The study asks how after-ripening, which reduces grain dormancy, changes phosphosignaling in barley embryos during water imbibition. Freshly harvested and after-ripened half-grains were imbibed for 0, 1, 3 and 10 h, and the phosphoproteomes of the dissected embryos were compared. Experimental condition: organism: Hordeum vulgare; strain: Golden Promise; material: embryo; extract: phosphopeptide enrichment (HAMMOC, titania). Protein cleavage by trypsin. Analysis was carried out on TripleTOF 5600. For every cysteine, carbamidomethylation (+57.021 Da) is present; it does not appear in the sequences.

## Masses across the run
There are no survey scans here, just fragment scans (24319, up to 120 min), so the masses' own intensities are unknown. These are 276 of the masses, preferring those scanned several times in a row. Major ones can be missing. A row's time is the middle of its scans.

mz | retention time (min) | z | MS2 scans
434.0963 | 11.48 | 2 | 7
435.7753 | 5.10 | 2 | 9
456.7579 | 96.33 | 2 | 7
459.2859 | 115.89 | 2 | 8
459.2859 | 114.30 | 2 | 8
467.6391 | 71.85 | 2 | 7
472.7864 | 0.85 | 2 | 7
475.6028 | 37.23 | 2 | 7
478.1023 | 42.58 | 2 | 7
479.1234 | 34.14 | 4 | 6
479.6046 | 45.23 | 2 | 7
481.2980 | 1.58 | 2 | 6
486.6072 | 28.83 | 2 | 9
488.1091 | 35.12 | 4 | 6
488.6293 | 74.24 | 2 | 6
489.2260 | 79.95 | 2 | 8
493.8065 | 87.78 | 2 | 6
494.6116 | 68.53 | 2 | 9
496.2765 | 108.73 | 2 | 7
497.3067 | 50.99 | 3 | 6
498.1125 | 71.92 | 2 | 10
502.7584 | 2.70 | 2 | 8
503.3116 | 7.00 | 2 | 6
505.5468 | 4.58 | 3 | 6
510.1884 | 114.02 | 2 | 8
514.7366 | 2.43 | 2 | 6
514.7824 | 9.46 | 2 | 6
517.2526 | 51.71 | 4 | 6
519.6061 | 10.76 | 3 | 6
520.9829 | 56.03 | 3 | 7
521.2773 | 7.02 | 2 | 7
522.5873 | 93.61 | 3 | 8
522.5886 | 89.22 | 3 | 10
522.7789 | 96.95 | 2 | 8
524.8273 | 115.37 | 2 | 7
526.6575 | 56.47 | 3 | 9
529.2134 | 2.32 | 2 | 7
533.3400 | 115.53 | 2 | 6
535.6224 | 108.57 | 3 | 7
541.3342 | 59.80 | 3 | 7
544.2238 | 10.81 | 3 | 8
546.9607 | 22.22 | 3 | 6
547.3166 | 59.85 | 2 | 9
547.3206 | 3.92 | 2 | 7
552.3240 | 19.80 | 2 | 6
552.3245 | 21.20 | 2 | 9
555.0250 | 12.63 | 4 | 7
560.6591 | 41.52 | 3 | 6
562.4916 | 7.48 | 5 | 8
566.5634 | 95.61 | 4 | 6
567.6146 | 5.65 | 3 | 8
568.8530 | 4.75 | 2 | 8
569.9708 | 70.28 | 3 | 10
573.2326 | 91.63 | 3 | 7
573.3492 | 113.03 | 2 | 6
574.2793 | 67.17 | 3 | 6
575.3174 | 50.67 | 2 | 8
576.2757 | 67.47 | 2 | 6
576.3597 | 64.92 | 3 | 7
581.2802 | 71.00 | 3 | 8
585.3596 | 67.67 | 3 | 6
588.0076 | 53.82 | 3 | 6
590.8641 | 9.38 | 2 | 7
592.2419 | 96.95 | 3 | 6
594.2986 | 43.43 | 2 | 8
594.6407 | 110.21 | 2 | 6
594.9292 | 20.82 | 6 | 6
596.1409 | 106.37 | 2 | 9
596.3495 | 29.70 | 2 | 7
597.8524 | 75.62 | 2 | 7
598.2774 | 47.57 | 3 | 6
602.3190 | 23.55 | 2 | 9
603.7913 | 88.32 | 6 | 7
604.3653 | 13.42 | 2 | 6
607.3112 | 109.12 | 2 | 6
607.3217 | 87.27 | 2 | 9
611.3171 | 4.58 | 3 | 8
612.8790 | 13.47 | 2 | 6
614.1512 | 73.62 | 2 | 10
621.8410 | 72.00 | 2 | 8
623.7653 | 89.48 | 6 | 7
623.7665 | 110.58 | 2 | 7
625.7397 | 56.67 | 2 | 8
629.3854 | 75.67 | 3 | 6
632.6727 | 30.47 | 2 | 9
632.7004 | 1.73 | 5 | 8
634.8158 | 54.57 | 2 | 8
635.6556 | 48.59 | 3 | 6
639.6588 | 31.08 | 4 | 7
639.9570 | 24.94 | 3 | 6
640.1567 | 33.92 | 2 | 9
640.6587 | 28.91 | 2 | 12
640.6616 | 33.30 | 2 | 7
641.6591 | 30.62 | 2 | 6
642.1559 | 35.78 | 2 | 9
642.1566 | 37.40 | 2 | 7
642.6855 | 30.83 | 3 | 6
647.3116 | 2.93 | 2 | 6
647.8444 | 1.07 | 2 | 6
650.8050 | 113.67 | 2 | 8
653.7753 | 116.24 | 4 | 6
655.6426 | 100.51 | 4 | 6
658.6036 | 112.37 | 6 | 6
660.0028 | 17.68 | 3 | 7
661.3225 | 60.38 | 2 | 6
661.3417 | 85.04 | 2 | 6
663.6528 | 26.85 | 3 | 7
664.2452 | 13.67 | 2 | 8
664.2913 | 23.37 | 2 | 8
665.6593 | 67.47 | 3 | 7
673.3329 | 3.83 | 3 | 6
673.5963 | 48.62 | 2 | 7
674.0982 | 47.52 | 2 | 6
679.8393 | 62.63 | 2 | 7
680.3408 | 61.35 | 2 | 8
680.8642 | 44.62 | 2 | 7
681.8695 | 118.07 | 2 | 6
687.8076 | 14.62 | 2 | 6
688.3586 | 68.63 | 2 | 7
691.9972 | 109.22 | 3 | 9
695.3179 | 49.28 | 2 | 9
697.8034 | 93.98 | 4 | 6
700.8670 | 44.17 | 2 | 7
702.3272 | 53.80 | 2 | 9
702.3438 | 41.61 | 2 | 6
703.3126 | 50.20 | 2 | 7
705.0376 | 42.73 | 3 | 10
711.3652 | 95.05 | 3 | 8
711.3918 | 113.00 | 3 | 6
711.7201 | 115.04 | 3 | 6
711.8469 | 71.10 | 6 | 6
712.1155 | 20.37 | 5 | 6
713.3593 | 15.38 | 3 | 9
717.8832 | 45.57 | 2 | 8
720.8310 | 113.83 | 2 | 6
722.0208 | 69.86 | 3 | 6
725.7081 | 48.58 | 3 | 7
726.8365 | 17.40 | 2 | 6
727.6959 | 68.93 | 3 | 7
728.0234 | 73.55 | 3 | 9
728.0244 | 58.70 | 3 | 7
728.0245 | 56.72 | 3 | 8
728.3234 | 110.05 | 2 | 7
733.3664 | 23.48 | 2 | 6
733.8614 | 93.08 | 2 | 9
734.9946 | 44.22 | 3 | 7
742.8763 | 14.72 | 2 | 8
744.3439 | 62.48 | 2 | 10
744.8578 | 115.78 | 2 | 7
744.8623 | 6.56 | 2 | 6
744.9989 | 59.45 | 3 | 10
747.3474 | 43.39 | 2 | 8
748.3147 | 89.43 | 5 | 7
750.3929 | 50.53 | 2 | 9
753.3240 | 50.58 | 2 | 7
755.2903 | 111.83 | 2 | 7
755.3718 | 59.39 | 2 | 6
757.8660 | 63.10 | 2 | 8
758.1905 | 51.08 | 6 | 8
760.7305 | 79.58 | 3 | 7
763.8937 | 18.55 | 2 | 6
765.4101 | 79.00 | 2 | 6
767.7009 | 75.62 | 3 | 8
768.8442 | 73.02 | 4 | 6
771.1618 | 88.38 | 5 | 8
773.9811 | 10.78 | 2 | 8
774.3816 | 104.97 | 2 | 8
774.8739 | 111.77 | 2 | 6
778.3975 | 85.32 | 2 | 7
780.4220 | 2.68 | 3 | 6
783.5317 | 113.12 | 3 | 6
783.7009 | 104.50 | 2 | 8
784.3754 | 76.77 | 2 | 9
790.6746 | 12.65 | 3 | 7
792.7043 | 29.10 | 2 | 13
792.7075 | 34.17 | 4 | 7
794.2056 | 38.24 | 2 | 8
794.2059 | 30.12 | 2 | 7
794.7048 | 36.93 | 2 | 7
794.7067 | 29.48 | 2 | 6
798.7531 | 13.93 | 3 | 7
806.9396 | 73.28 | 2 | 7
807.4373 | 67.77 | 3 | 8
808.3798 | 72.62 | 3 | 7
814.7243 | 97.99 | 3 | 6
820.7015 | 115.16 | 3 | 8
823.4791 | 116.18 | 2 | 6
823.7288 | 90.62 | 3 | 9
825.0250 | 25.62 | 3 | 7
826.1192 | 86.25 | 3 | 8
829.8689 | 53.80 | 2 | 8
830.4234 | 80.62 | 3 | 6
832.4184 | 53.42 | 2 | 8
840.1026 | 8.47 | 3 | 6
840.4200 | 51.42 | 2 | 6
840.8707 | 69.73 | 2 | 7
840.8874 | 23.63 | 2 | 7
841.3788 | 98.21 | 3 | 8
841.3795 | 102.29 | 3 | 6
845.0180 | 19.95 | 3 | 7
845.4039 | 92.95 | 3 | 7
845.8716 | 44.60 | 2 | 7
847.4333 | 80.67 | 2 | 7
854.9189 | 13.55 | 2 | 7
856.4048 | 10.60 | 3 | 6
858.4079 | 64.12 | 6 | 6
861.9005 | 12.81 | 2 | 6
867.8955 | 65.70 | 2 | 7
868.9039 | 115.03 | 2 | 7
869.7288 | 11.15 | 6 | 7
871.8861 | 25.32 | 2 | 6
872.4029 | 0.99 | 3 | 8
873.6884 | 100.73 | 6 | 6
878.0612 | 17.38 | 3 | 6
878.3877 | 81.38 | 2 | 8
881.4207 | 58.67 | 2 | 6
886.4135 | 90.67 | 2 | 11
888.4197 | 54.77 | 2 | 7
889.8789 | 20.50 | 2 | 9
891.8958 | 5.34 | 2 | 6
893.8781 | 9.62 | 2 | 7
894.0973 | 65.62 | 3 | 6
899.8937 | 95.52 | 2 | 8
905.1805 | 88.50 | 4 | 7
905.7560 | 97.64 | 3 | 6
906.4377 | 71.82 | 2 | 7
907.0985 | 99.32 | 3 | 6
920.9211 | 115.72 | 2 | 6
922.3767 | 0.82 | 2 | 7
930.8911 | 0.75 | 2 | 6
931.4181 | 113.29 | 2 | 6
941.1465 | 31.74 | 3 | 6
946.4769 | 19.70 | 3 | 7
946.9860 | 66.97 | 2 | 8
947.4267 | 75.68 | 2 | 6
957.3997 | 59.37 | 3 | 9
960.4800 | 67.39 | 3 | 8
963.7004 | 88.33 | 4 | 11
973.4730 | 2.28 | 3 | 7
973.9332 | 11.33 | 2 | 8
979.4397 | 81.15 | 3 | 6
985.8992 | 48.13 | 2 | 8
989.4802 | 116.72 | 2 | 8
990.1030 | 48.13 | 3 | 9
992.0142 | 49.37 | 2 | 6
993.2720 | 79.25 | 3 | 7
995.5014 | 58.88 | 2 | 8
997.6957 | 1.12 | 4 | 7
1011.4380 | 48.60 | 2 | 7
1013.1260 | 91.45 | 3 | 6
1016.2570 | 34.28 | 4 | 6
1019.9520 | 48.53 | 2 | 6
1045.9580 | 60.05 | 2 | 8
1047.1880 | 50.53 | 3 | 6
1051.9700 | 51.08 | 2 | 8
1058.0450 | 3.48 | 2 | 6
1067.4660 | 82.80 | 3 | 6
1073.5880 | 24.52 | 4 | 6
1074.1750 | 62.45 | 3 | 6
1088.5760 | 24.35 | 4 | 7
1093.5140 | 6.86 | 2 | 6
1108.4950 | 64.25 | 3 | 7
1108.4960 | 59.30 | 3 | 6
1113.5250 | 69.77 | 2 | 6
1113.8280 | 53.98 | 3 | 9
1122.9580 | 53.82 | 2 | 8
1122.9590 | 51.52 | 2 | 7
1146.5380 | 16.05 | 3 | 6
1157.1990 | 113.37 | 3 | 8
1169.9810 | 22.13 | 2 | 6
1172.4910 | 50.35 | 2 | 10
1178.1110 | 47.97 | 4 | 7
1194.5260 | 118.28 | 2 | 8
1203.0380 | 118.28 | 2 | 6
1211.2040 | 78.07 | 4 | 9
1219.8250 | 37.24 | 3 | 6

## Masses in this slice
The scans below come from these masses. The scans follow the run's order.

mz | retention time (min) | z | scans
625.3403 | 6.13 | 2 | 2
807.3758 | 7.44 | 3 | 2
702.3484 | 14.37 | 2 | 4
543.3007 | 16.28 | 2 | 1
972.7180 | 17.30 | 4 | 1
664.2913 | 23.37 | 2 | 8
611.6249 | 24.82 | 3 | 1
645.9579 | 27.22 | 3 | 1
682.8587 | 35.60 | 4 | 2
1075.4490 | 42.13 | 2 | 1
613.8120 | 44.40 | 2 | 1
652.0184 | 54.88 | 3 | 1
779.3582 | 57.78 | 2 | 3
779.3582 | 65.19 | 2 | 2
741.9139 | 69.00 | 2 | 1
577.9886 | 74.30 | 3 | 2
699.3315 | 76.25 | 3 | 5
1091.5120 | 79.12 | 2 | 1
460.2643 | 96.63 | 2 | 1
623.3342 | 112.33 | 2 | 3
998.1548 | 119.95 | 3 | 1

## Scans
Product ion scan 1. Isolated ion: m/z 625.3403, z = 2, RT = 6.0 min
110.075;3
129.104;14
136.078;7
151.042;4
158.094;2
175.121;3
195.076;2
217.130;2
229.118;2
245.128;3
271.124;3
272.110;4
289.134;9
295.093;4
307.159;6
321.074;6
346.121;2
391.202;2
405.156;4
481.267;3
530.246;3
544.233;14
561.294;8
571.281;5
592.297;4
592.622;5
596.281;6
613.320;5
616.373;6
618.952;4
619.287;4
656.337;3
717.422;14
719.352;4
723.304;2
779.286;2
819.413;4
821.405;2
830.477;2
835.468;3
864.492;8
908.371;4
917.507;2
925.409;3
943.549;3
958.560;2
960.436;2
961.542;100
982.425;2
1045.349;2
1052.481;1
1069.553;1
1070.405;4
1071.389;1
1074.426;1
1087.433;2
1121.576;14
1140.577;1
Annotated peaks: y1 +R 175.12 | y6 616.37 | y7 +T 717.42 | y8 +F 864.49 | y9 +P 961.54 | y10 +C 1121.58 | y10 2+ 561.29 | b2 +KC 289.13 | y1-NH3 158.09 | y9-H2O 943.55 | b2-H2O 271.12 | b2-NH3 272.11 | PF internal 245.13 | CPF internal 405.16
Candidate sequences:
- KCPFTGTVAIR | high

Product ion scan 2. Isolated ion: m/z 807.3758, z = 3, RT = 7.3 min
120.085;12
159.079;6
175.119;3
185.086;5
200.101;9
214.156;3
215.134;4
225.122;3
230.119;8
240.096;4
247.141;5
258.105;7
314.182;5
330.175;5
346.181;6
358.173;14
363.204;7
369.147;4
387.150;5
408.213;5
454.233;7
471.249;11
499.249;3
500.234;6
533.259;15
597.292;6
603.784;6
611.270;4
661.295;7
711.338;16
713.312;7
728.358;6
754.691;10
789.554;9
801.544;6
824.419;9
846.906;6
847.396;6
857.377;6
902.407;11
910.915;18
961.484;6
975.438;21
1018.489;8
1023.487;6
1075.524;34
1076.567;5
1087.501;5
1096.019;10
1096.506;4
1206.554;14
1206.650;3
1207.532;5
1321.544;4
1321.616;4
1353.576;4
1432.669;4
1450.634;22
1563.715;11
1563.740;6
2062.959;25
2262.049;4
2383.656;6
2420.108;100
Annotated peaks: y1 +R 175.12 | y3 +TS 363.20 | y5 +AY 597.29 | y6 +N 711.34 | y7 +L 824.42 | y8 +H 961.48 | y9 +G 1018.49 | y10 +G 1075.52 | y11 +M 1206.55 | y11 2+ 603.78 | y12 +D 1321.62 | y12 2+ 661.30 | y13 +E 1450.63 | y14 +I 1563.72 | y16 2+ +QE 910.92 | y17 2+ +E 975.44 | y18 +L 2062.96 | y19 2+ +Q 1096.02 | y20 +A 2262.05 | y20 3+ 754.69 | b2 +SA 159.08 | b4 +AQ 358.17 | b5 +L 471.25 | b7 +EQ 728.36 | y16-NH3 2+ 902.41 | y19-NH3 2+ 1087.50 | b5-NH3 454.23 | a4 330.18 | prec 2420.11 | AQ internal 200.10 | EQE internal 387.15 | QLEQ internal 499.25 | LEQE internal 500.23
Candidate sequences:
- SAAQLEQEIEDMGGHLNAYTSR | high

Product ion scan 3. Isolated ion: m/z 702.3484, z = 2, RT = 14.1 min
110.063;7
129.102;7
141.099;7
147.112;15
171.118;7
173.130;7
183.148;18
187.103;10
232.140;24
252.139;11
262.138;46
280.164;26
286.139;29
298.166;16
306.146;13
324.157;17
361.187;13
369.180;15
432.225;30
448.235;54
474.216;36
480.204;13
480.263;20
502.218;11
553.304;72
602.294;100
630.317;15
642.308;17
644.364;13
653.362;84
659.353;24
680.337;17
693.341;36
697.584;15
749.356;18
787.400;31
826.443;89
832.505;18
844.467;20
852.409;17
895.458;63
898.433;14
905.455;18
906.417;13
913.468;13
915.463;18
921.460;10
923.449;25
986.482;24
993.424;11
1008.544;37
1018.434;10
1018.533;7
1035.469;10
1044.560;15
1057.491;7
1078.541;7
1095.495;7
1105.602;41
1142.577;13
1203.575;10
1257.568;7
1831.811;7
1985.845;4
Annotated peaks: y1 +K 147.11 | y2 +D 262.14 | y4 +PD 474.22 | y5 +R 630.32 | y7 +PV 826.44 | y8 +S(+79.97) 993.42 | y10 +PL 1203.58 | y10 2+ 602.29 | b10 1142.58 | b11 +D 1257.57 | y1-H2O 129.10 | y8-H3PO4 895.46 | y8-H3PO4 2+ 448.24 | y9-H3PO4 1008.54 | y10-H3PO4 1105.60 | y10-H3PO4 2+ 553.30 | b3-H2O 280.16 | b8-H3PO4 832.51 | b8-NH3 913.47 | b10-H3PO4 1044.56 | a2 173.13 | prec-H3PO4 2+ 653.36 | prec-H2O 2+ 693.34 | PVRPDD internal 680.34
Candidate sequences:
- LSPLS(+79.97)PVRPDDK | high

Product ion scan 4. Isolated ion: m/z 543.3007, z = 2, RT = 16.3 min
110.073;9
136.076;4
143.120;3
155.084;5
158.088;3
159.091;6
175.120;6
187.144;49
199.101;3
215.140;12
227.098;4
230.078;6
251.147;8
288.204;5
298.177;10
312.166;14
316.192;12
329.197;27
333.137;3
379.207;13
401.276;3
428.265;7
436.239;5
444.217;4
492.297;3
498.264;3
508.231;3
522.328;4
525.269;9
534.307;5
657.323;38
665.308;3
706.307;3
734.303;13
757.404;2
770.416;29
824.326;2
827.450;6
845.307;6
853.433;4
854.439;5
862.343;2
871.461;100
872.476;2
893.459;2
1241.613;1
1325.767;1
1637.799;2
Annotated peaks: y1 +R 175.12 | y3 +PG 329.20 | y4 +V 428.27 | y6 +DN 657.32 | y7 +L 770.42 | y8 +T 871.46 | y8 2+ 436.24 | b2 +TI 215.14 | b3 +T 316.19 | b7 757.40 | y3-NH3 312.17 | y5-NH3 525.27 | y8-NH3 854.44 | b3-H2O 298.18 | b9-H2O 893.46 | a2 187.14 | PG internal 155.08 | DN internal 230.08
Candidate sequences:
- TITLDNVPGR | high

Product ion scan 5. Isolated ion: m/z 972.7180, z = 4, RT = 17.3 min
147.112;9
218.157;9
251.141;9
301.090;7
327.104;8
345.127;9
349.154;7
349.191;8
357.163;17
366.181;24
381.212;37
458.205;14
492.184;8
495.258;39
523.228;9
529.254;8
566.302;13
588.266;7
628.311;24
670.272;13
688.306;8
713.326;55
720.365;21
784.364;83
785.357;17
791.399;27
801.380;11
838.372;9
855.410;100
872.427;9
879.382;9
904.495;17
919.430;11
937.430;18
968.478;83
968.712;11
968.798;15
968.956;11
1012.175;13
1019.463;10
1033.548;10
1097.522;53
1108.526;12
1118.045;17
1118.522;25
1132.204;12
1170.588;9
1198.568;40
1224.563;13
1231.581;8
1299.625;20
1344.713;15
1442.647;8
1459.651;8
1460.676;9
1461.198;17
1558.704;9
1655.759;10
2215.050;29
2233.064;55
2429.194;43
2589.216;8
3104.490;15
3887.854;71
Annotated peaks: y1 +K 147.11 | y3 +YA 381.21 | y4 +N 495.26 | y5 +A 566.30 | y6 +M(+15.99) 713.33 | y6 2+ 357.16 | y7 +A 784.36 | y8 +A 855.41 | y9 +L 968.48 | y10 +E 1097.52 | y11 +T 1198.57 | y12 +T 1299.63 | y13 +C 1459.65 | y14 +V 1558.70 | y15 +P 1655.76 | b3 +IHD 366.18 | b5 +YV 628.31 | b9 1019.46 | b10 +V 1118.52 | b12 +IL 1344.71 | b20 2233.06 | b22 +PV 2429.19 | b23 +C 2589.22 | b26 2+ +TTE 1460.68 | b28 +LA 3104.49 | y7-CH4SO 720.37 | y8-CH4SO 791.40 | y13-NH3 1442.65 | b8-H2O 838.37 | b20-H2O 2215.05 | b20-NH3 2+ 1108.53 | prec 3887.85 | TPVC internal 458.21
Candidate sequences:
- IHDYVGNGYVILFSHPGDFTPVCTTELAAM(+15.99)ANYAK | high

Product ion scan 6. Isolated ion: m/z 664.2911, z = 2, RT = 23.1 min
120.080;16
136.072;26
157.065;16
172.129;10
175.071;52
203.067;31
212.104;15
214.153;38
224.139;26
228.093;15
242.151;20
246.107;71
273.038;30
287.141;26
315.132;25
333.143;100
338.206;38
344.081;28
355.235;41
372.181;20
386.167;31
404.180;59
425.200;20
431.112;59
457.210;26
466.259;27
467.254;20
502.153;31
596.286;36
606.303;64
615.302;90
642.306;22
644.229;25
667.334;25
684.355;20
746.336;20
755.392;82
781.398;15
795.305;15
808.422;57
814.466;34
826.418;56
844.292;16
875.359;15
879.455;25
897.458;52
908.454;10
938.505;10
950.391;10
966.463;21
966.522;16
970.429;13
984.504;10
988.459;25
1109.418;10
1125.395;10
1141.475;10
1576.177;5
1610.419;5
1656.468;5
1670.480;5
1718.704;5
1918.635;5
Annotated peaks: y3 +AS(+79.97)S 344.08 | y4 +S 431.11 | y5 +A 502.15 | y7 +AA 644.23 | y9 +EA 844.29 | b2 +QL 242.15 | b3 +L 355.24 | b6 +EEA 684.36 | b7 +A 755.39 | b8 +A 826.42 | b9 +A 897.46 | b10 +S 984.50 | y2-H3PO4 175.07 | y3-H3PO4 246.11 | y4-H3PO4 333.14 | y5-H3PO4 404.18 | y9-H3PO4 746.34 | y10-H3PO4 875.36 | y11-H3PO4 988.46 | b2-H2O 224.14 | b3-NH3 338.21 | b4-H2O 466.26 | b4-NH3 467.25 | b5-NH3 596.29 | b6-NH3 667.33 | b8-H2O 808.42 | b9-H2O 879.46 | a2 214.15 | prec-H3PO4 2+ 615.30
Candidate sequences:
- QLLEEAAAASAS(+79.97)S | low
- QLLEEAAAASASS(+79.97) | very low
The doubt is over which residue is modified.

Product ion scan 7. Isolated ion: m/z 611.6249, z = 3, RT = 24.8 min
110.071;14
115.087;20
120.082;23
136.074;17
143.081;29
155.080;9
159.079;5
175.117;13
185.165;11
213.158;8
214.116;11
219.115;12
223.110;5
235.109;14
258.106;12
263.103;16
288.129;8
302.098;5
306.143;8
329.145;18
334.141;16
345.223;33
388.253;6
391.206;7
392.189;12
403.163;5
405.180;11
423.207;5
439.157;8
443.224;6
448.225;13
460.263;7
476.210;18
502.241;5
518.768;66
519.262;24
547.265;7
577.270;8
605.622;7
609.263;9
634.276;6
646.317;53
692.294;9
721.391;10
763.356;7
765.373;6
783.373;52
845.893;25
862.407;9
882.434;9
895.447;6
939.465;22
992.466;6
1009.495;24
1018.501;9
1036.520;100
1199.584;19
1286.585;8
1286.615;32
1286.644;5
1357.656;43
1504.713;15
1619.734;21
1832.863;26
Annotated peaks: y1 +R 175.12 | y3 +AV 345.22 | y6 +GED 646.32 | y7 +H 783.37 | y7 2+ 392.19 | y8 +V 882.43 | y9 +G 939.47 | y10 +P 1036.52 | y10 2+ 518.77 | y11 +Y 1199.58 | y12 +S 1286.62 | y13 +A 1357.66 | y14 +F 1504.71 | y15 +D 1619.73 | y16 2+ +A 845.89 | b2 +AA 143.08 | b3 +A 214.12 | b4 +D 329.15 | b5 +F 476.21 | b7 +AS 634.28 | y4-NH3 443.22 | y7-H2O 765.37 | y10-H2O 1018.50 | a2 115.09 | prec-H2O 3+ 605.62 | prec 1832.86 | PG internal 155.08 | DF-CO internal 235.11 | AAD internal 258.11 | DF internal 263.10 | GED internal 302.10 | FAS internal 306.14 | ADF internal 334.14 | PGVH internal 391.21 | HGED internal 439.16 | PGVHGE internal 577.27 | imm H 110.07 | imm F 120.08 | imm Y 136.07
Candidate sequences:
- AAADFASYPGVHGEDAVR | high

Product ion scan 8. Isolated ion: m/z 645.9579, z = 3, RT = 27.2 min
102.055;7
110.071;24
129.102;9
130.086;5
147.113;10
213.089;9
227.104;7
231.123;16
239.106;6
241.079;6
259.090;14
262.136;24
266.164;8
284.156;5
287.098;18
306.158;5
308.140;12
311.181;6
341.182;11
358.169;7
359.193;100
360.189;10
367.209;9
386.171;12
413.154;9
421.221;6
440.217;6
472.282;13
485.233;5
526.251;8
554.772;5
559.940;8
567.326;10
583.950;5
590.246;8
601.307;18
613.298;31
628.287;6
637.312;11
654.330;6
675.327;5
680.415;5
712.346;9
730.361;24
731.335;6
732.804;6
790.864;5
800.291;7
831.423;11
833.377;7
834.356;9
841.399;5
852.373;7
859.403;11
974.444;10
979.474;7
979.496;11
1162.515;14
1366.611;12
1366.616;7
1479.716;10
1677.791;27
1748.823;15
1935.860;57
Annotated peaks: y1 +K 147.11 | y2 +D 262.14 | y3 +P 359.19 | y4 +I 472.28 | y6 +EE 730.36 | y7 +E 859.40 | y8 +D 974.44 | b2 +KH 266.16 | b3 +T 367.21 | b5 +SL 567.33 | b6 +L 680.42 | b12 2+ 732.80 | y1-H2O 129.10 | y1-NH3 130.09 | y3-H2O 341.18 | y6-H2O 712.35 | y7-H2O 841.40 | b9-H3PO4 979.47 | b10-H3PO4 2+ 554.77 | b12-H3PO4 1366.61 | b13-H3PO4 1479.72 | prec-H3PO4 3+ 613.30 | prec 1935.86 | PD internal 213.09 | imm E 102.06 | imm H 110.07
Candidate sequences:
- KHTSLLS(+79.97)DDEEEIPDK | high

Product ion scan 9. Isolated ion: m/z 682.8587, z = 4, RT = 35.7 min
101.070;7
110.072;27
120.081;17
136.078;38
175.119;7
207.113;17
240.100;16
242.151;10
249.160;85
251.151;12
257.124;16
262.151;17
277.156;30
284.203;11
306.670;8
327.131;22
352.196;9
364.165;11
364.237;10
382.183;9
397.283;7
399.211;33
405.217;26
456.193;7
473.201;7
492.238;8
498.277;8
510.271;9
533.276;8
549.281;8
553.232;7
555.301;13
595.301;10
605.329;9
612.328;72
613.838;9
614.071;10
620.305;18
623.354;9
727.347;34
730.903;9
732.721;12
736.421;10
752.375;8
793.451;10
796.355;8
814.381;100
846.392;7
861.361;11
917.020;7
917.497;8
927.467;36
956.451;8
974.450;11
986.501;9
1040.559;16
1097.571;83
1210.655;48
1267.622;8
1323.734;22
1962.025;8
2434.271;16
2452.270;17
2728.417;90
Annotated peaks: y1 +R 175.12 | y2 +S 262.15 | y3 +H 399.21 | y4 +V 498.28 | y5 +G 555.30 | y6 +G 612.33 | y6 2+ 306.67 | y7 +D 727.35 | y8 +S 814.38 | y9 +L 927.47 | y10 +L 1040.56 | y11 +G 1097.57 | y11 2+ 549.28 | y12 +I 1210.66 | y13 +L 1323.73 | y14 2+ +H 730.90 | y18 2+ 917.02 | y19 +E 1962.03 | y21 3+ +SF 732.72 | y23 +QQ 2452.27 | b2 +YI 277.16 | b3 +Q 405.22 | b4 +Q 533.28 | b5 +S 620.31 | y3-NH3 382.18 | y6-NH3 595.30 | y8-H2O 796.36 | y23-H2O 2434.27 | a2 249.16 | prec 2728.42 | IQ internal 242.15 | LH internal 251.15 | QQ internal 257.12 | TLH internal 352.20 | LHL internal 364.24 | LIGL internal 397.28 | imm Q 101.07 | imm H 110.07 | imm F 120.08 | imm Y 136.08
Candidate sequences:
- YIQQSFETGTLHLIGLLSDGGVHSR | high

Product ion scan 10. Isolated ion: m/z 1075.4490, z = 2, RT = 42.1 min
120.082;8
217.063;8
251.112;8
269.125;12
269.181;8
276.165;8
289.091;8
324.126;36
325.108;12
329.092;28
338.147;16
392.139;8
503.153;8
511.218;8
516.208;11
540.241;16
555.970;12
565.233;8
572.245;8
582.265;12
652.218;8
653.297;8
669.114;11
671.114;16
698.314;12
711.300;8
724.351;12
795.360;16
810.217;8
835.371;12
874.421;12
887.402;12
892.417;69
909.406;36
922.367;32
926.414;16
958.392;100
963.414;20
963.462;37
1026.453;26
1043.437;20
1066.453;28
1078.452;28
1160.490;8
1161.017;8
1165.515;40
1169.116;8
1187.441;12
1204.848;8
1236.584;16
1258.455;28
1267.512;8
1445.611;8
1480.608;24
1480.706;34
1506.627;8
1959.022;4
Annotated peaks: y4 540.24 | y6 +SA 698.31 | y7 +P 795.36 | y8 +P 892.42 | y9 +A 963.46 | y11 +SD 1165.52 | y18 2+ 958.39 | b11 1187.44 | b12 +A 1258.46 | y8-H2O 874.42 | y18-H3PO4 2+ 909.41 | b6-H3PO4 572.25 | b6-H2O 652.22 | b9-H3PO4 887.40 | b12-H3PO4 1160.49 | prec-H3PO4 2+ 1026.45 | prec-H2O 2+ 1066.45 | PNG internal 269.13 | imm F 120.08
Candidate sequences:
- AYPNGS(+79.97)PFASDAPPSASYDR | fairly high

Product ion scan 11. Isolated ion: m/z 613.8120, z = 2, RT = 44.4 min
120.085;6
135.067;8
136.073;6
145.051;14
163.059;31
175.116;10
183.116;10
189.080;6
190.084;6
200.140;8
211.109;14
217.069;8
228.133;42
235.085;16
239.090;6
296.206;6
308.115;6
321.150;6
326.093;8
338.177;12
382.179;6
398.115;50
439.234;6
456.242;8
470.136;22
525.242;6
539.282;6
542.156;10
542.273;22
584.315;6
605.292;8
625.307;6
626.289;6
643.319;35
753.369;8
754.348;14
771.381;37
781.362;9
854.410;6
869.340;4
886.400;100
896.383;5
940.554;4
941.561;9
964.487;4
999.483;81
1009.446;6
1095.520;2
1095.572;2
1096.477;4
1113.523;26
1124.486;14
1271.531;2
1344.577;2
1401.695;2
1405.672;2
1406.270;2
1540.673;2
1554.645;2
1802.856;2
Annotated peaks: y1 +R 175.12 | y2 +Y 338.18 | y4 +GF 542.27 | y5 +T 643.32 | y6 +Q 771.38 | y7 +D 886.40 | y8 +I 999.48 | y9 +N 1113.52 | b2 +LN 228.13 | b4 +ID 456.24 | b5 +Q 584.32 | y2-NH3 321.15 | y4-NH3 525.24 | y5-H2O 625.31 | y5-NH3 626.29 | y6-H2O 753.37 | y6-NH3 754.35 | y9-H2O 1095.52 | b2-NH3 211.11 | a2 200.14 | prec-NH3 2+ 605.29 | imm Y 136.07
Candidate sequences:
- LNIDQTGFYR | high

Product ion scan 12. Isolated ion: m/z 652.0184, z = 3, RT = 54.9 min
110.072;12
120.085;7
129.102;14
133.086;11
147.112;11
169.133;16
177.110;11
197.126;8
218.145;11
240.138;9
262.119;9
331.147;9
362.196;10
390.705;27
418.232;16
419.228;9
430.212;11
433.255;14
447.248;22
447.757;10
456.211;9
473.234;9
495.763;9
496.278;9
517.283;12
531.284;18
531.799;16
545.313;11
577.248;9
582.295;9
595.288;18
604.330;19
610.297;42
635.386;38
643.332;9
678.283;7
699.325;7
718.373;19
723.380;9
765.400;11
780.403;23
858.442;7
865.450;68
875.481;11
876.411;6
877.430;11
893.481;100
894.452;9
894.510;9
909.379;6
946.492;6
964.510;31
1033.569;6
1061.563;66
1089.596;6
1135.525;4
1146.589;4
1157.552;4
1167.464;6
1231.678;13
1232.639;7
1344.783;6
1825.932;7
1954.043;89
Annotated peaks: y1 +K 147.11 | y4 +AEA 418.23 | y6 +SV 604.33 | y7 +N 718.37 | y8 +F 865.45 | y9 +V 964.51 | y10 +P 1061.56 | y10 2+ 531.28 | y12 +GL 1231.68 | y18 1825.93 | b5 473.23 | b6 +H 610.30 | b7 +L 723.38 | b7 2+ 362.20 | b8 +G 780.40 | b8 2+ 390.71 | b9 +L 893.48 | b9 2+ 447.25 | b10 2+ +P 495.76 | b11 +V 1089.60 | b11 2+ 545.31 | y1-H2O 129.10 | y9-H2O 946.49 | b5-NH3 456.21 | b9-H2O 875.48 | prec 1954.04 | FN internal 262.12 | imm H 110.07
Candidate sequences:
- KGGTEHLGLPVFNSVAEAK | high

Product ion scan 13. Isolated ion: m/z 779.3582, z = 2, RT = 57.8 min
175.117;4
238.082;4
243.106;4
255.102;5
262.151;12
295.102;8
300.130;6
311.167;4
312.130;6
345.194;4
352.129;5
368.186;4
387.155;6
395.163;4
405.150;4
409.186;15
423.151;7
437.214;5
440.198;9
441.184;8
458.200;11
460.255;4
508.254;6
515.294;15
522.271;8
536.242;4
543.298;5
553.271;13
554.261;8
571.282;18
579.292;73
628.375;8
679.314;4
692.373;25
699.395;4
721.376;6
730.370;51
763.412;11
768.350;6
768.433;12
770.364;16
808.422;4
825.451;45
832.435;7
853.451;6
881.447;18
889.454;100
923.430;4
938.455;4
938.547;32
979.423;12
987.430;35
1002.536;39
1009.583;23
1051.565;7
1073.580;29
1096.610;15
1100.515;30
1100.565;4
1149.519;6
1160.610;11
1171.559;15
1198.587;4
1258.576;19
Annotated peaks: y1 +R 175.12 | y2 +S 262.15 | y3 +M(+15.99) 409.19 | y4 +L 522.27 | y5 +G 579.29 | y6 +L 692.37 | y7 +A 763.41 | y9 +GS(+79.97) 987.43 | y10 +L 1100.52 | y11 +A 1171.56 | y12 +S 1258.58 | b4 300.13 | b6 +SA 458.20 | b7 +L 571.28 | b11 979.42 | b13 +GL 1149.52 | y5-CH4SO 515.29 | y6-CH4SO 628.38 | y8-H3PO4 832.44 | y9-H3PO4 889.45 | y9-CH4SO 923.43 | y10-H3PO4 1002.54 | y11-H3PO4 1073.58 | y12-H3PO4 1160.61 | b7-H2O 553.27 | b7-NH3 554.26 | b11-H3PO4 881.45 | b12-H3PO4 938.46 | b13-H3PO4 1051.57 | b14-H3PO4 1198.59 | prec-H3PO4 2+ 730.37 | GGQ internal 243.11 | S(+79.97)AL internal 352.13
Candidate sequences:
- GGGQSALGS(+79.97)ALGLM(+15.99)SR | high

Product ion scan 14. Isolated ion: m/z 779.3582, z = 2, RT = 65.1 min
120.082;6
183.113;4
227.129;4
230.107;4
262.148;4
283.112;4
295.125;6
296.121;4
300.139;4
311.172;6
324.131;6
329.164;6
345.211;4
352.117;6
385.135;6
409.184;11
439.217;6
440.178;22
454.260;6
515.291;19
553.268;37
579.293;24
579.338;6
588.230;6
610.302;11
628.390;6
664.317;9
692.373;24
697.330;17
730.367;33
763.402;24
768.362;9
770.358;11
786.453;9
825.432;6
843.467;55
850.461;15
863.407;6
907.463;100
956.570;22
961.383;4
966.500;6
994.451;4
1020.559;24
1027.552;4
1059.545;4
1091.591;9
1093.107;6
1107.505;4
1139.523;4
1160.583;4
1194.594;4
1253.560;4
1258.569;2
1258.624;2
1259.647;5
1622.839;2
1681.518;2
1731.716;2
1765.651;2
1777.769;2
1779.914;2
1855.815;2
Same precursor as scan 13, but 7 min later. A modification may sit on another residue here, which would move the fragments between the two sites. Recurring here: scan 13's y2, y3, y5, y6, y7 and y12.
Annotated peaks: y2 +SR 262.15 | y3 +M(+15.99) 409.18 | y5 +GL 579.29 | y6 +L 692.37 | y7 +A 763.40 | y8 +S 850.46 | y9 +G 907.46 | y10 +L 1020.56 | y11 +A 1091.59 | y12 +S(+79.97) 1258.57 | y5-CH4SO 515.29 | y9-CH4SO 843.47 | b7-H3PO4 553.27 | b8-H3PO4 610.30 | b9-H3PO4 697.33 | b10-H3PO4 768.36 | prec-H3PO4 2+ 730.37 | prec-H2O 2+ 770.36
Candidate sequences:
- GGGQS(+79.97)ALGSALGLM(+15.99)SR | high

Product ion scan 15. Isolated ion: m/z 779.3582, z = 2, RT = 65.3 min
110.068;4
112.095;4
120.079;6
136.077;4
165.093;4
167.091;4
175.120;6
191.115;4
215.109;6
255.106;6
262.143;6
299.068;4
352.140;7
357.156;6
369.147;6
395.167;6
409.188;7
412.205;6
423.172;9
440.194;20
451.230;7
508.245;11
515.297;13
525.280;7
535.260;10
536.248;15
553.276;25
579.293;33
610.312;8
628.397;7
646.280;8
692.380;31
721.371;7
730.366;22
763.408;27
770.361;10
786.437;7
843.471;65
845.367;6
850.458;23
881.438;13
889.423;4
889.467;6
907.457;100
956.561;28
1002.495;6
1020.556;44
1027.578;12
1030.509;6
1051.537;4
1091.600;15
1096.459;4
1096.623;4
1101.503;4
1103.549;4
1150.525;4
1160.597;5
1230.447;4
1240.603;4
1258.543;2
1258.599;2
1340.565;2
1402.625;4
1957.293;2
Same precursor as scan 13, but 7 min later. A modification may sit on another residue here, which would move the fragments between the two sites. The peaks in common include scan 13's y1, y3, y5, y6, y7 and y12.
Annotated peaks: y1 +R 175.12 | y3 +M(+15.99)S 409.19 | y5 +GL 579.29 | y6 +L 692.38 | y7 +A 763.41 | y8 +S 850.46 | y9 +G 907.46 | y10 +L 1020.56 | y11 +A 1091.60 | y12 +S(+79.97) 1258.60 | y5-CH4SO 515.30 | y9-CH4SO 843.47 | y9-H2O 889.47 | y10-CH4SO 956.56 | y12-H3PO4 1160.60 | y12-H2O 1240.60 | b5-H3PO4 369.15 | b6-H3PO4 440.19 | b7-H3PO4 553.28 | b11-H3PO4 881.44 | b13-H3PO4 1051.54 | prec-H3PO4 2+ 730.37 | prec-H2O 2+ 770.36
Candidate sequences:
- GGGQS(+79.97)ALGSALGLM(+15.99)SR | high

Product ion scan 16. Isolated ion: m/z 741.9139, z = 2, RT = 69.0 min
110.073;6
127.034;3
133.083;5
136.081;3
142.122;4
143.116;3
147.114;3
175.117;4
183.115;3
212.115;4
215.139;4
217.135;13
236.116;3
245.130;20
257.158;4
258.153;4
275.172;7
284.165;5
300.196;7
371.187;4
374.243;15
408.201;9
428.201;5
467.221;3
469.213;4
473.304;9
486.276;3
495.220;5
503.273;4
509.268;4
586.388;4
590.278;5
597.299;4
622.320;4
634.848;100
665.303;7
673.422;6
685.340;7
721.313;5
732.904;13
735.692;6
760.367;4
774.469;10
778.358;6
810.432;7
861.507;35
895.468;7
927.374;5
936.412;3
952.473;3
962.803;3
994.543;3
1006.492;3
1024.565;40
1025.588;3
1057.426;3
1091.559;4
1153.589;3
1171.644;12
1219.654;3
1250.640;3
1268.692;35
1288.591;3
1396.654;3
Annotated peaks: y1 +K 147.11 | y2 +Q 275.17 | y3 +V 374.24 | y4 +V 473.30 | y5 +I 586.39 | y6 +S 673.42 | y7 +T 774.47 | y8 +S 861.51 | y9 +Y 1024.57 | y10 +F 1171.64 | y11 +P 1268.69 | y11 2+ 634.85 | b2 +LT 215.14 | b5 +PFY 622.32 | y2-H2O 257.16 | b10-H2O 1091.56 | prec-H2O 2+ 732.90 | PF-CO internal 217.14 | PF internal 245.13
Candidate sequences:
- LTPFYSTSIVVQK | high

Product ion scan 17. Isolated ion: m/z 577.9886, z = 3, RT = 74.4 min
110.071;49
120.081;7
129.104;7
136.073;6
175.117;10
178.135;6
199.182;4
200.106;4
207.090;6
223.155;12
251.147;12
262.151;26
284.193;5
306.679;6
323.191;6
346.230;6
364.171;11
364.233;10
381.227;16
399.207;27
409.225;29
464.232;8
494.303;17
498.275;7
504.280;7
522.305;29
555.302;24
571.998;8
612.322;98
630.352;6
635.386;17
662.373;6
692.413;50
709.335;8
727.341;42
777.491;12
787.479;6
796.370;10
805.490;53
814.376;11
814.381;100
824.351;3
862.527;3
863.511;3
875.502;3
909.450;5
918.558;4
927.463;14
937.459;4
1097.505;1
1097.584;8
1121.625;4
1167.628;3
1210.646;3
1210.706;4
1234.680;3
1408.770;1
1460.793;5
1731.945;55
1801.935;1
Compared with scan 9, this peptide measures about 996.46 Da lighter. Recurring here: that scan's y4, y5, y6, y7, y8, y9, y11 and y12.
Annotated peaks: y1 +R 175.12 | y2 +S 262.15 | y3 +H 399.21 | y3 2+ 200.11 | y4 +V 498.28 | y5 +G 555.30 | y6 +G 612.32 | y7 +D 727.34 | y7 2+ 364.17 | y8 +S 814.38 | y9 +L 927.46 | y9 2+ 464.23 | y11 +GL 1097.58 | y12 +I 1210.65 | y13 2+ +L 662.37 | y14 +H 1460.79 | b4 409.23 | b5 +L 522.31 | b6 +I 635.39 | b7 +G 692.41 | b8 +L 805.49 | b13 1234.68 | y7-H2O 709.34 | y8-H2O 796.37 | y9-H2O 909.45 | b8-H2O 787.48 | b10-H2O 2+ 494.30 | a4 381.23 | prec 1731.95 | LHL internal 364.23 | imm H 110.07
Candidate sequences:
- GTLHLIGLLSDGGVHSR | high

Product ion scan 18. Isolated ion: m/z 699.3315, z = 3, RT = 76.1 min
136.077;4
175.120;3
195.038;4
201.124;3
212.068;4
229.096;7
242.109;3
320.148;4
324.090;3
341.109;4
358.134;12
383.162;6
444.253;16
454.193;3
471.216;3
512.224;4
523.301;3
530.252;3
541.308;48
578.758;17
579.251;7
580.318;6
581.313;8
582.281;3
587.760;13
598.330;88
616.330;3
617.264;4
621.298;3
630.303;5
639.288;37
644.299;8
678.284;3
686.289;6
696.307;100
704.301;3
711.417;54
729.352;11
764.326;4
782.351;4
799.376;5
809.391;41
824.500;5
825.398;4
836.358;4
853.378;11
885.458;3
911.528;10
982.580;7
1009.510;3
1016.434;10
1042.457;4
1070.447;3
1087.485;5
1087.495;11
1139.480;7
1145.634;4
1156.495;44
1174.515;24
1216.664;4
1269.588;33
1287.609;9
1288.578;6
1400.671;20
Annotated peaks: y1 +R 175.12 | y5 639.29 | y5 2+ 320.15 | y6 +G 696.31 | y7 +L 809.39 | y9 +SI 1009.51 | b2 +NN 229.10 | b3 +E 358.13 | b4 +L 471.22 | b7 +SSH 782.35 | b8 +A 853.38 | b9 +Y 1016.43 | b10 +A 1087.49 | b11 +S 1174.52 | b11 2+ 587.76 | b12 +I 1287.61 | b12 2+ 644.30 | b13 +L 1400.67 | b14 2+ +G 729.35 | y4-H3PO4 444.25 | y5-H3PO4 541.31 | y6-H3PO4 598.33 | y6-H2O 678.28 | y7-H3PO4 711.42 | y8-H3PO4 824.50 | y9-H3PO4 911.53 | y10-H3PO4 982.58 | y11-H3PO4 1145.63 | y12-H3PO4 1216.66 | y17-H3PO4 2+ 885.46 | b2-NH3 212.07 | b3-NH3 341.11 | b4-NH3 454.19 | b7-H2O 764.33 | b7-NH3 2+ 383.16 | b8-NH3 836.36 | b10-NH3 1070.45 | b11-H2O 1156.50 | b11-H2O 2+ 578.76 | b11-NH3 2+ 579.25 | b12-H2O 1269.59 | LS internal 201.12 | imm Y 136.08
Candidate sequences:
- NNELSSHAYASILGPSLS(+79.97)R | medium
- NNELSSHAYASILGPS(+79.97)LSR | very low
The doubt is over which residue is modified.

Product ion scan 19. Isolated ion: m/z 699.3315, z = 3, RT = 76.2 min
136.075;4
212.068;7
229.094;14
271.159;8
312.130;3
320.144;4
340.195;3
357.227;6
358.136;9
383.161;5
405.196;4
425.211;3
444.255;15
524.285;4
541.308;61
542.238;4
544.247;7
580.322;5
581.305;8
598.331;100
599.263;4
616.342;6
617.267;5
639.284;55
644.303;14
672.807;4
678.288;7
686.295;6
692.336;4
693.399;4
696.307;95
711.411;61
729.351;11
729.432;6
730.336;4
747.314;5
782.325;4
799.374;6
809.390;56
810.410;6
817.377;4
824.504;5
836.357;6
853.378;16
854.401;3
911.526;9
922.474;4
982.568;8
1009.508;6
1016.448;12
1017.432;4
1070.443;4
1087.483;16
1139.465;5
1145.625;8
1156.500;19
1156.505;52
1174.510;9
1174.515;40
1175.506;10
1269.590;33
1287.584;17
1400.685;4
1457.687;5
Annotated peaks: y4 542.24 | y5 +P 639.28 | y5 2+ 320.14 | y6 +G 696.31 | y7 +L 809.39 | y7 2+ 405.20 | y8 +I 922.47 | y9 +S 1009.51 | b2 +NN 229.09 | b3 +E 358.14 | b8 853.38 | b9 +Y 1016.45 | b10 +A 1087.48 | b10 2+ 544.25 | b11 +S 1174.52 | b12 +I 1287.58 | b12 2+ 644.30 | b13 +L 1400.69 | b14 +G 1457.69 | b14 2+ 729.35 | y3-H3PO4 357.23 | y4-H3PO4 444.26 | y5-H3PO4 541.31 | y5-H3PO4 2+ 271.16 | y6-H3PO4 598.33 | y6-H2O 678.29 | y7-H3PO4 711.41 | y8-H3PO4 824.50 | y9-H3PO4 911.53 | y10-H3PO4 982.57 | y11-H3PO4 1145.63 | b2-NH3 212.07 | b7-NH3 2+ 383.16 | b8-NH3 836.36 | b10-NH3 1070.44 | b11-H2O 1156.50 | b12-H2O 1269.59 | b13-NH3 2+ 692.34 | SSH internal 312.13 | LSSH internal 425.21 | imm Y 136.08
Candidate sequences:
- NNELSSHAYASILGPSLS(+79.97)R | fairly high

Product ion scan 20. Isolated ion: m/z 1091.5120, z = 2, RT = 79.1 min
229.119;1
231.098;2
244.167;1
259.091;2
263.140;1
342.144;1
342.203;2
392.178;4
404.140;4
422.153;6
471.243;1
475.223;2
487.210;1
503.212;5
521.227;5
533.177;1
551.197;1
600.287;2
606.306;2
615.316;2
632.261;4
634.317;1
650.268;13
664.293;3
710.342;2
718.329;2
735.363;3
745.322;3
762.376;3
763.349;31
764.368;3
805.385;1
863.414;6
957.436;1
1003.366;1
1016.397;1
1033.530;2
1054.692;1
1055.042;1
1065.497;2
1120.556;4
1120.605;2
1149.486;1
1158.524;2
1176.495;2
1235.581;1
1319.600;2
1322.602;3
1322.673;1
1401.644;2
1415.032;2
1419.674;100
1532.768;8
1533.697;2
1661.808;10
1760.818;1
Annotated peaks: y2 +PK 244.17 | y5 +NEQ 615.32 | y6 +F 762.38 | y7 +T 863.41 | y9 +GI 1033.53 | y10 +S 1120.56 | y11 +D 1235.58 | y12 +S 1322.60 | y13 +P 1419.67 | y13 2+ 710.34 | y14 +I 1532.77 | y15 +E 1661.81 | b2 +EE 259.09 | b3 +Y 422.15 | b4 +V 521.23 | b5 +E 650.27 | b6 +I 763.35 | b10 1149.49 | b12 +GI 1319.60 | y13-H2O 1401.64 | b3-H2O 404.14 | b4-H2O 503.21 | b5-H2O 632.26 | a2 231.10 | VE internal 229.12 | YV internal 263.14 | VEI internal 342.20
Candidate sequences:
- EEYVEIPSDSGITFNEQPK | high

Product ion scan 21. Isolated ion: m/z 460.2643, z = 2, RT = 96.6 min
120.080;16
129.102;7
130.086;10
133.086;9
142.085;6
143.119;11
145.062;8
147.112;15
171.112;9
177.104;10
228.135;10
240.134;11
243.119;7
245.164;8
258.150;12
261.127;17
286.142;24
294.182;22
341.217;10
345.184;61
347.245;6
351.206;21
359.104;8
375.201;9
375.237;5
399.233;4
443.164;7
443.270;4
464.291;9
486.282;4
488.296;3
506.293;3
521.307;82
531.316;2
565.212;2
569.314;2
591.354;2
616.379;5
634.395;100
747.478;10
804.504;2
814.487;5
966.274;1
Annotated peaks: y1 +K 147.11 | y2 +F 294.18 | y3 +G 351.21 | y4 +L 464.29 | y5 +G 521.31 | y6 +L 634.40 | y7 +I 747.48 | y8 +G 804.50 | b3 +DGI 286.14 | y1-H2O 129.10 | y1-NH3 130.09 | a2 145.06 | a3 258.15 | GI-CO internal 143.12 | GI internal 171.11 | GLG internal 228.14 | GILG internal 341.22 | imm F 120.08
Candidate sequences:
- DGILGLGFK | high

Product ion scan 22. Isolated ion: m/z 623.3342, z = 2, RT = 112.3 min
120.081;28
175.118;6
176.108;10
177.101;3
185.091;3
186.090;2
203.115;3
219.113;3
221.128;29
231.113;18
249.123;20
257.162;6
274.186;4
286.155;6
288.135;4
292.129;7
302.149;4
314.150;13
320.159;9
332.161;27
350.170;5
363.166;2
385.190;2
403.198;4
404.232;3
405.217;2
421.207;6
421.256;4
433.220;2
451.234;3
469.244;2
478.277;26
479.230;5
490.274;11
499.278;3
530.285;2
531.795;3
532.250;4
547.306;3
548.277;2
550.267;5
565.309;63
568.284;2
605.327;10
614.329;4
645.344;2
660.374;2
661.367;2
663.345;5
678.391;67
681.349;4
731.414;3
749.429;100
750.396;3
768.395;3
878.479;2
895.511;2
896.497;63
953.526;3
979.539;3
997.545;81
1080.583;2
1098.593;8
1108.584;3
Annotated peaks: y1 +R 175.12 | y2 +V 274.19 | y3 +F 421.26 | y4 +G 478.28 | y5 +S 565.31 | y6 +L 678.39 | y7 +A 749.43 | y8 +F 896.50 | y9 +T 997.55 | y9 2+ 499.28 | y10 +T 1098.59 | b2 +FT 249.12 | b3 +T 350.17 | b7 768.40 | y2-NH3 257.16 | y3-NH3 404.23 | y5-NH3 548.28 | y6-NH3 661.37 | y7-H2O 731.41 | y8-H2O 878.48 | y9-H2O 979.54 | y9-H2O 2+ 490.27 | y10-H2O 1080.58 | b2-H2O 231.11 | b3-H2O 332.16 | b4-H2O 479.23 | b5-H2O 550.27 | b6-H2O 663.35 | a2 221.13 | prec-H2O 2+ 614.33 | FA internal 219.11 | SGF internal 292.13 | TFA-H2O internal 302.15 | TFA internal 320.16 | TTFA internal 421.21 | imm F 120.08
Candidate sequences:
- FTTFALSGFVR | high

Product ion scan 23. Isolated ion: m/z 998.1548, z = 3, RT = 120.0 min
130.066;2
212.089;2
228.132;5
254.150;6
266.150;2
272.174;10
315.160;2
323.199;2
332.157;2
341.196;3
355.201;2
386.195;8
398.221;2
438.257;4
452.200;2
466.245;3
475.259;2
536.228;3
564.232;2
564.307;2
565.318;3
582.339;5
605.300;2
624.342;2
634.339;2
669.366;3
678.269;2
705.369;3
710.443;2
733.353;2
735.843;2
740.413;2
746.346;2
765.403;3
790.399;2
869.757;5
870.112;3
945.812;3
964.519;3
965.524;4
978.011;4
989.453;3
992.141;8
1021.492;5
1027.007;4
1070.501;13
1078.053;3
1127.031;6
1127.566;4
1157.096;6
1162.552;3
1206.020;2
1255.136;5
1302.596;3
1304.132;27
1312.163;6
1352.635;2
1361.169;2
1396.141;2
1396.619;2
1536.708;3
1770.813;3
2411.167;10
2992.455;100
Annotated peaks: y2 +PR 272.17 | y4 +PS(+79.97) 536.23 | y6 +PI 746.35 | y12 2+ 733.35 | y19 2+ 1070.50 | y20 2+ +L 1127.03 | y21 2+ +A 1162.55 | y22 +S 2411.17 | y24 2+ +PV 1304.13 | b6 582.34 | b7 +S 669.37 | b26 2+ 1361.17 | y3-H3PO4 341.20 | y4-H3PO4 438.26 | y17-H2O 2+ 989.45 | y18-H3PO4 2+ 978.01 | y19-H3PO4 2+ 1021.49 | y20-H3PO4 2+ 1078.05 | y22-H3PO4 2+ 1157.10 | y24-H3PO4 2+ 1255.14 | b3-H2O 254.15 | b6-H2O 564.31 | b26-H3PO4 2+ 1312.16 | b26-NH3 2+ 1352.64 | prec-H2O 3+ 992.14 | prec 2992.46 | PVSA internal 355.20
Candidate sequences:
- ASLNPVSALSGSLTDNNSTNFRPIPS(+79.97)PR | fairly high

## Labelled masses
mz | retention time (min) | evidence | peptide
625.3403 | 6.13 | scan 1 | KCPFTGTVAIR
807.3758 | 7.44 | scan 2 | SAAQLEQEIEDMGGHLNAYTSR
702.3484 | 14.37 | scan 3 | LSPLS(+79.97)PVRPDDK
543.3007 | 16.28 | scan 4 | TITLDNVPGR
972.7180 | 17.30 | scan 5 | IHDYVGNGYVILFSHPGDFTPVCTTELAAM(+15.99)ANYAK
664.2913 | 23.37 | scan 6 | QLLEEAAAASAS(+79.97)S (site uncertain)
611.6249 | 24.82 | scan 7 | AAADFASYPGVHGEDAVR
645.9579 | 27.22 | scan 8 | KHTSLLS(+79.97)DDEEEIPDK
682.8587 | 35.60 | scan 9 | YIQQSFETGTLHLIGLLSDGGVHSR
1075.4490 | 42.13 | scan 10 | AYPNGS(+79.97)PFASDAPPSASYDR
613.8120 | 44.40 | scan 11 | LNIDQTGFYR
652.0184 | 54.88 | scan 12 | KGGTEHLGLPVFNSVAEAK
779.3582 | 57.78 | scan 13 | GGGQSALGS(+79.97)ALGLM(+15.99)SR
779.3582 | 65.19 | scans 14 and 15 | GGGQS(+79.97)ALGSALGLM(+15.99)SR
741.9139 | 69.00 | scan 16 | LTPFYSTSIVVQK
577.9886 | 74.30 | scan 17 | GTLHLIGLLSDGGVHSR
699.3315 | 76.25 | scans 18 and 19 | NNELSSHAYASILGPSLS(+79.97)R
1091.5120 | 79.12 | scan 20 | EEYVEIPSDSGITFNEQPK
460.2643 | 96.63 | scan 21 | DGILGLGFK
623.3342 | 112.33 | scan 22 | FTTFALSGFVR
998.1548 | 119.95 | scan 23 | ASLNPVSALSGSLTDNNSTNFRPIPS(+79.97)PR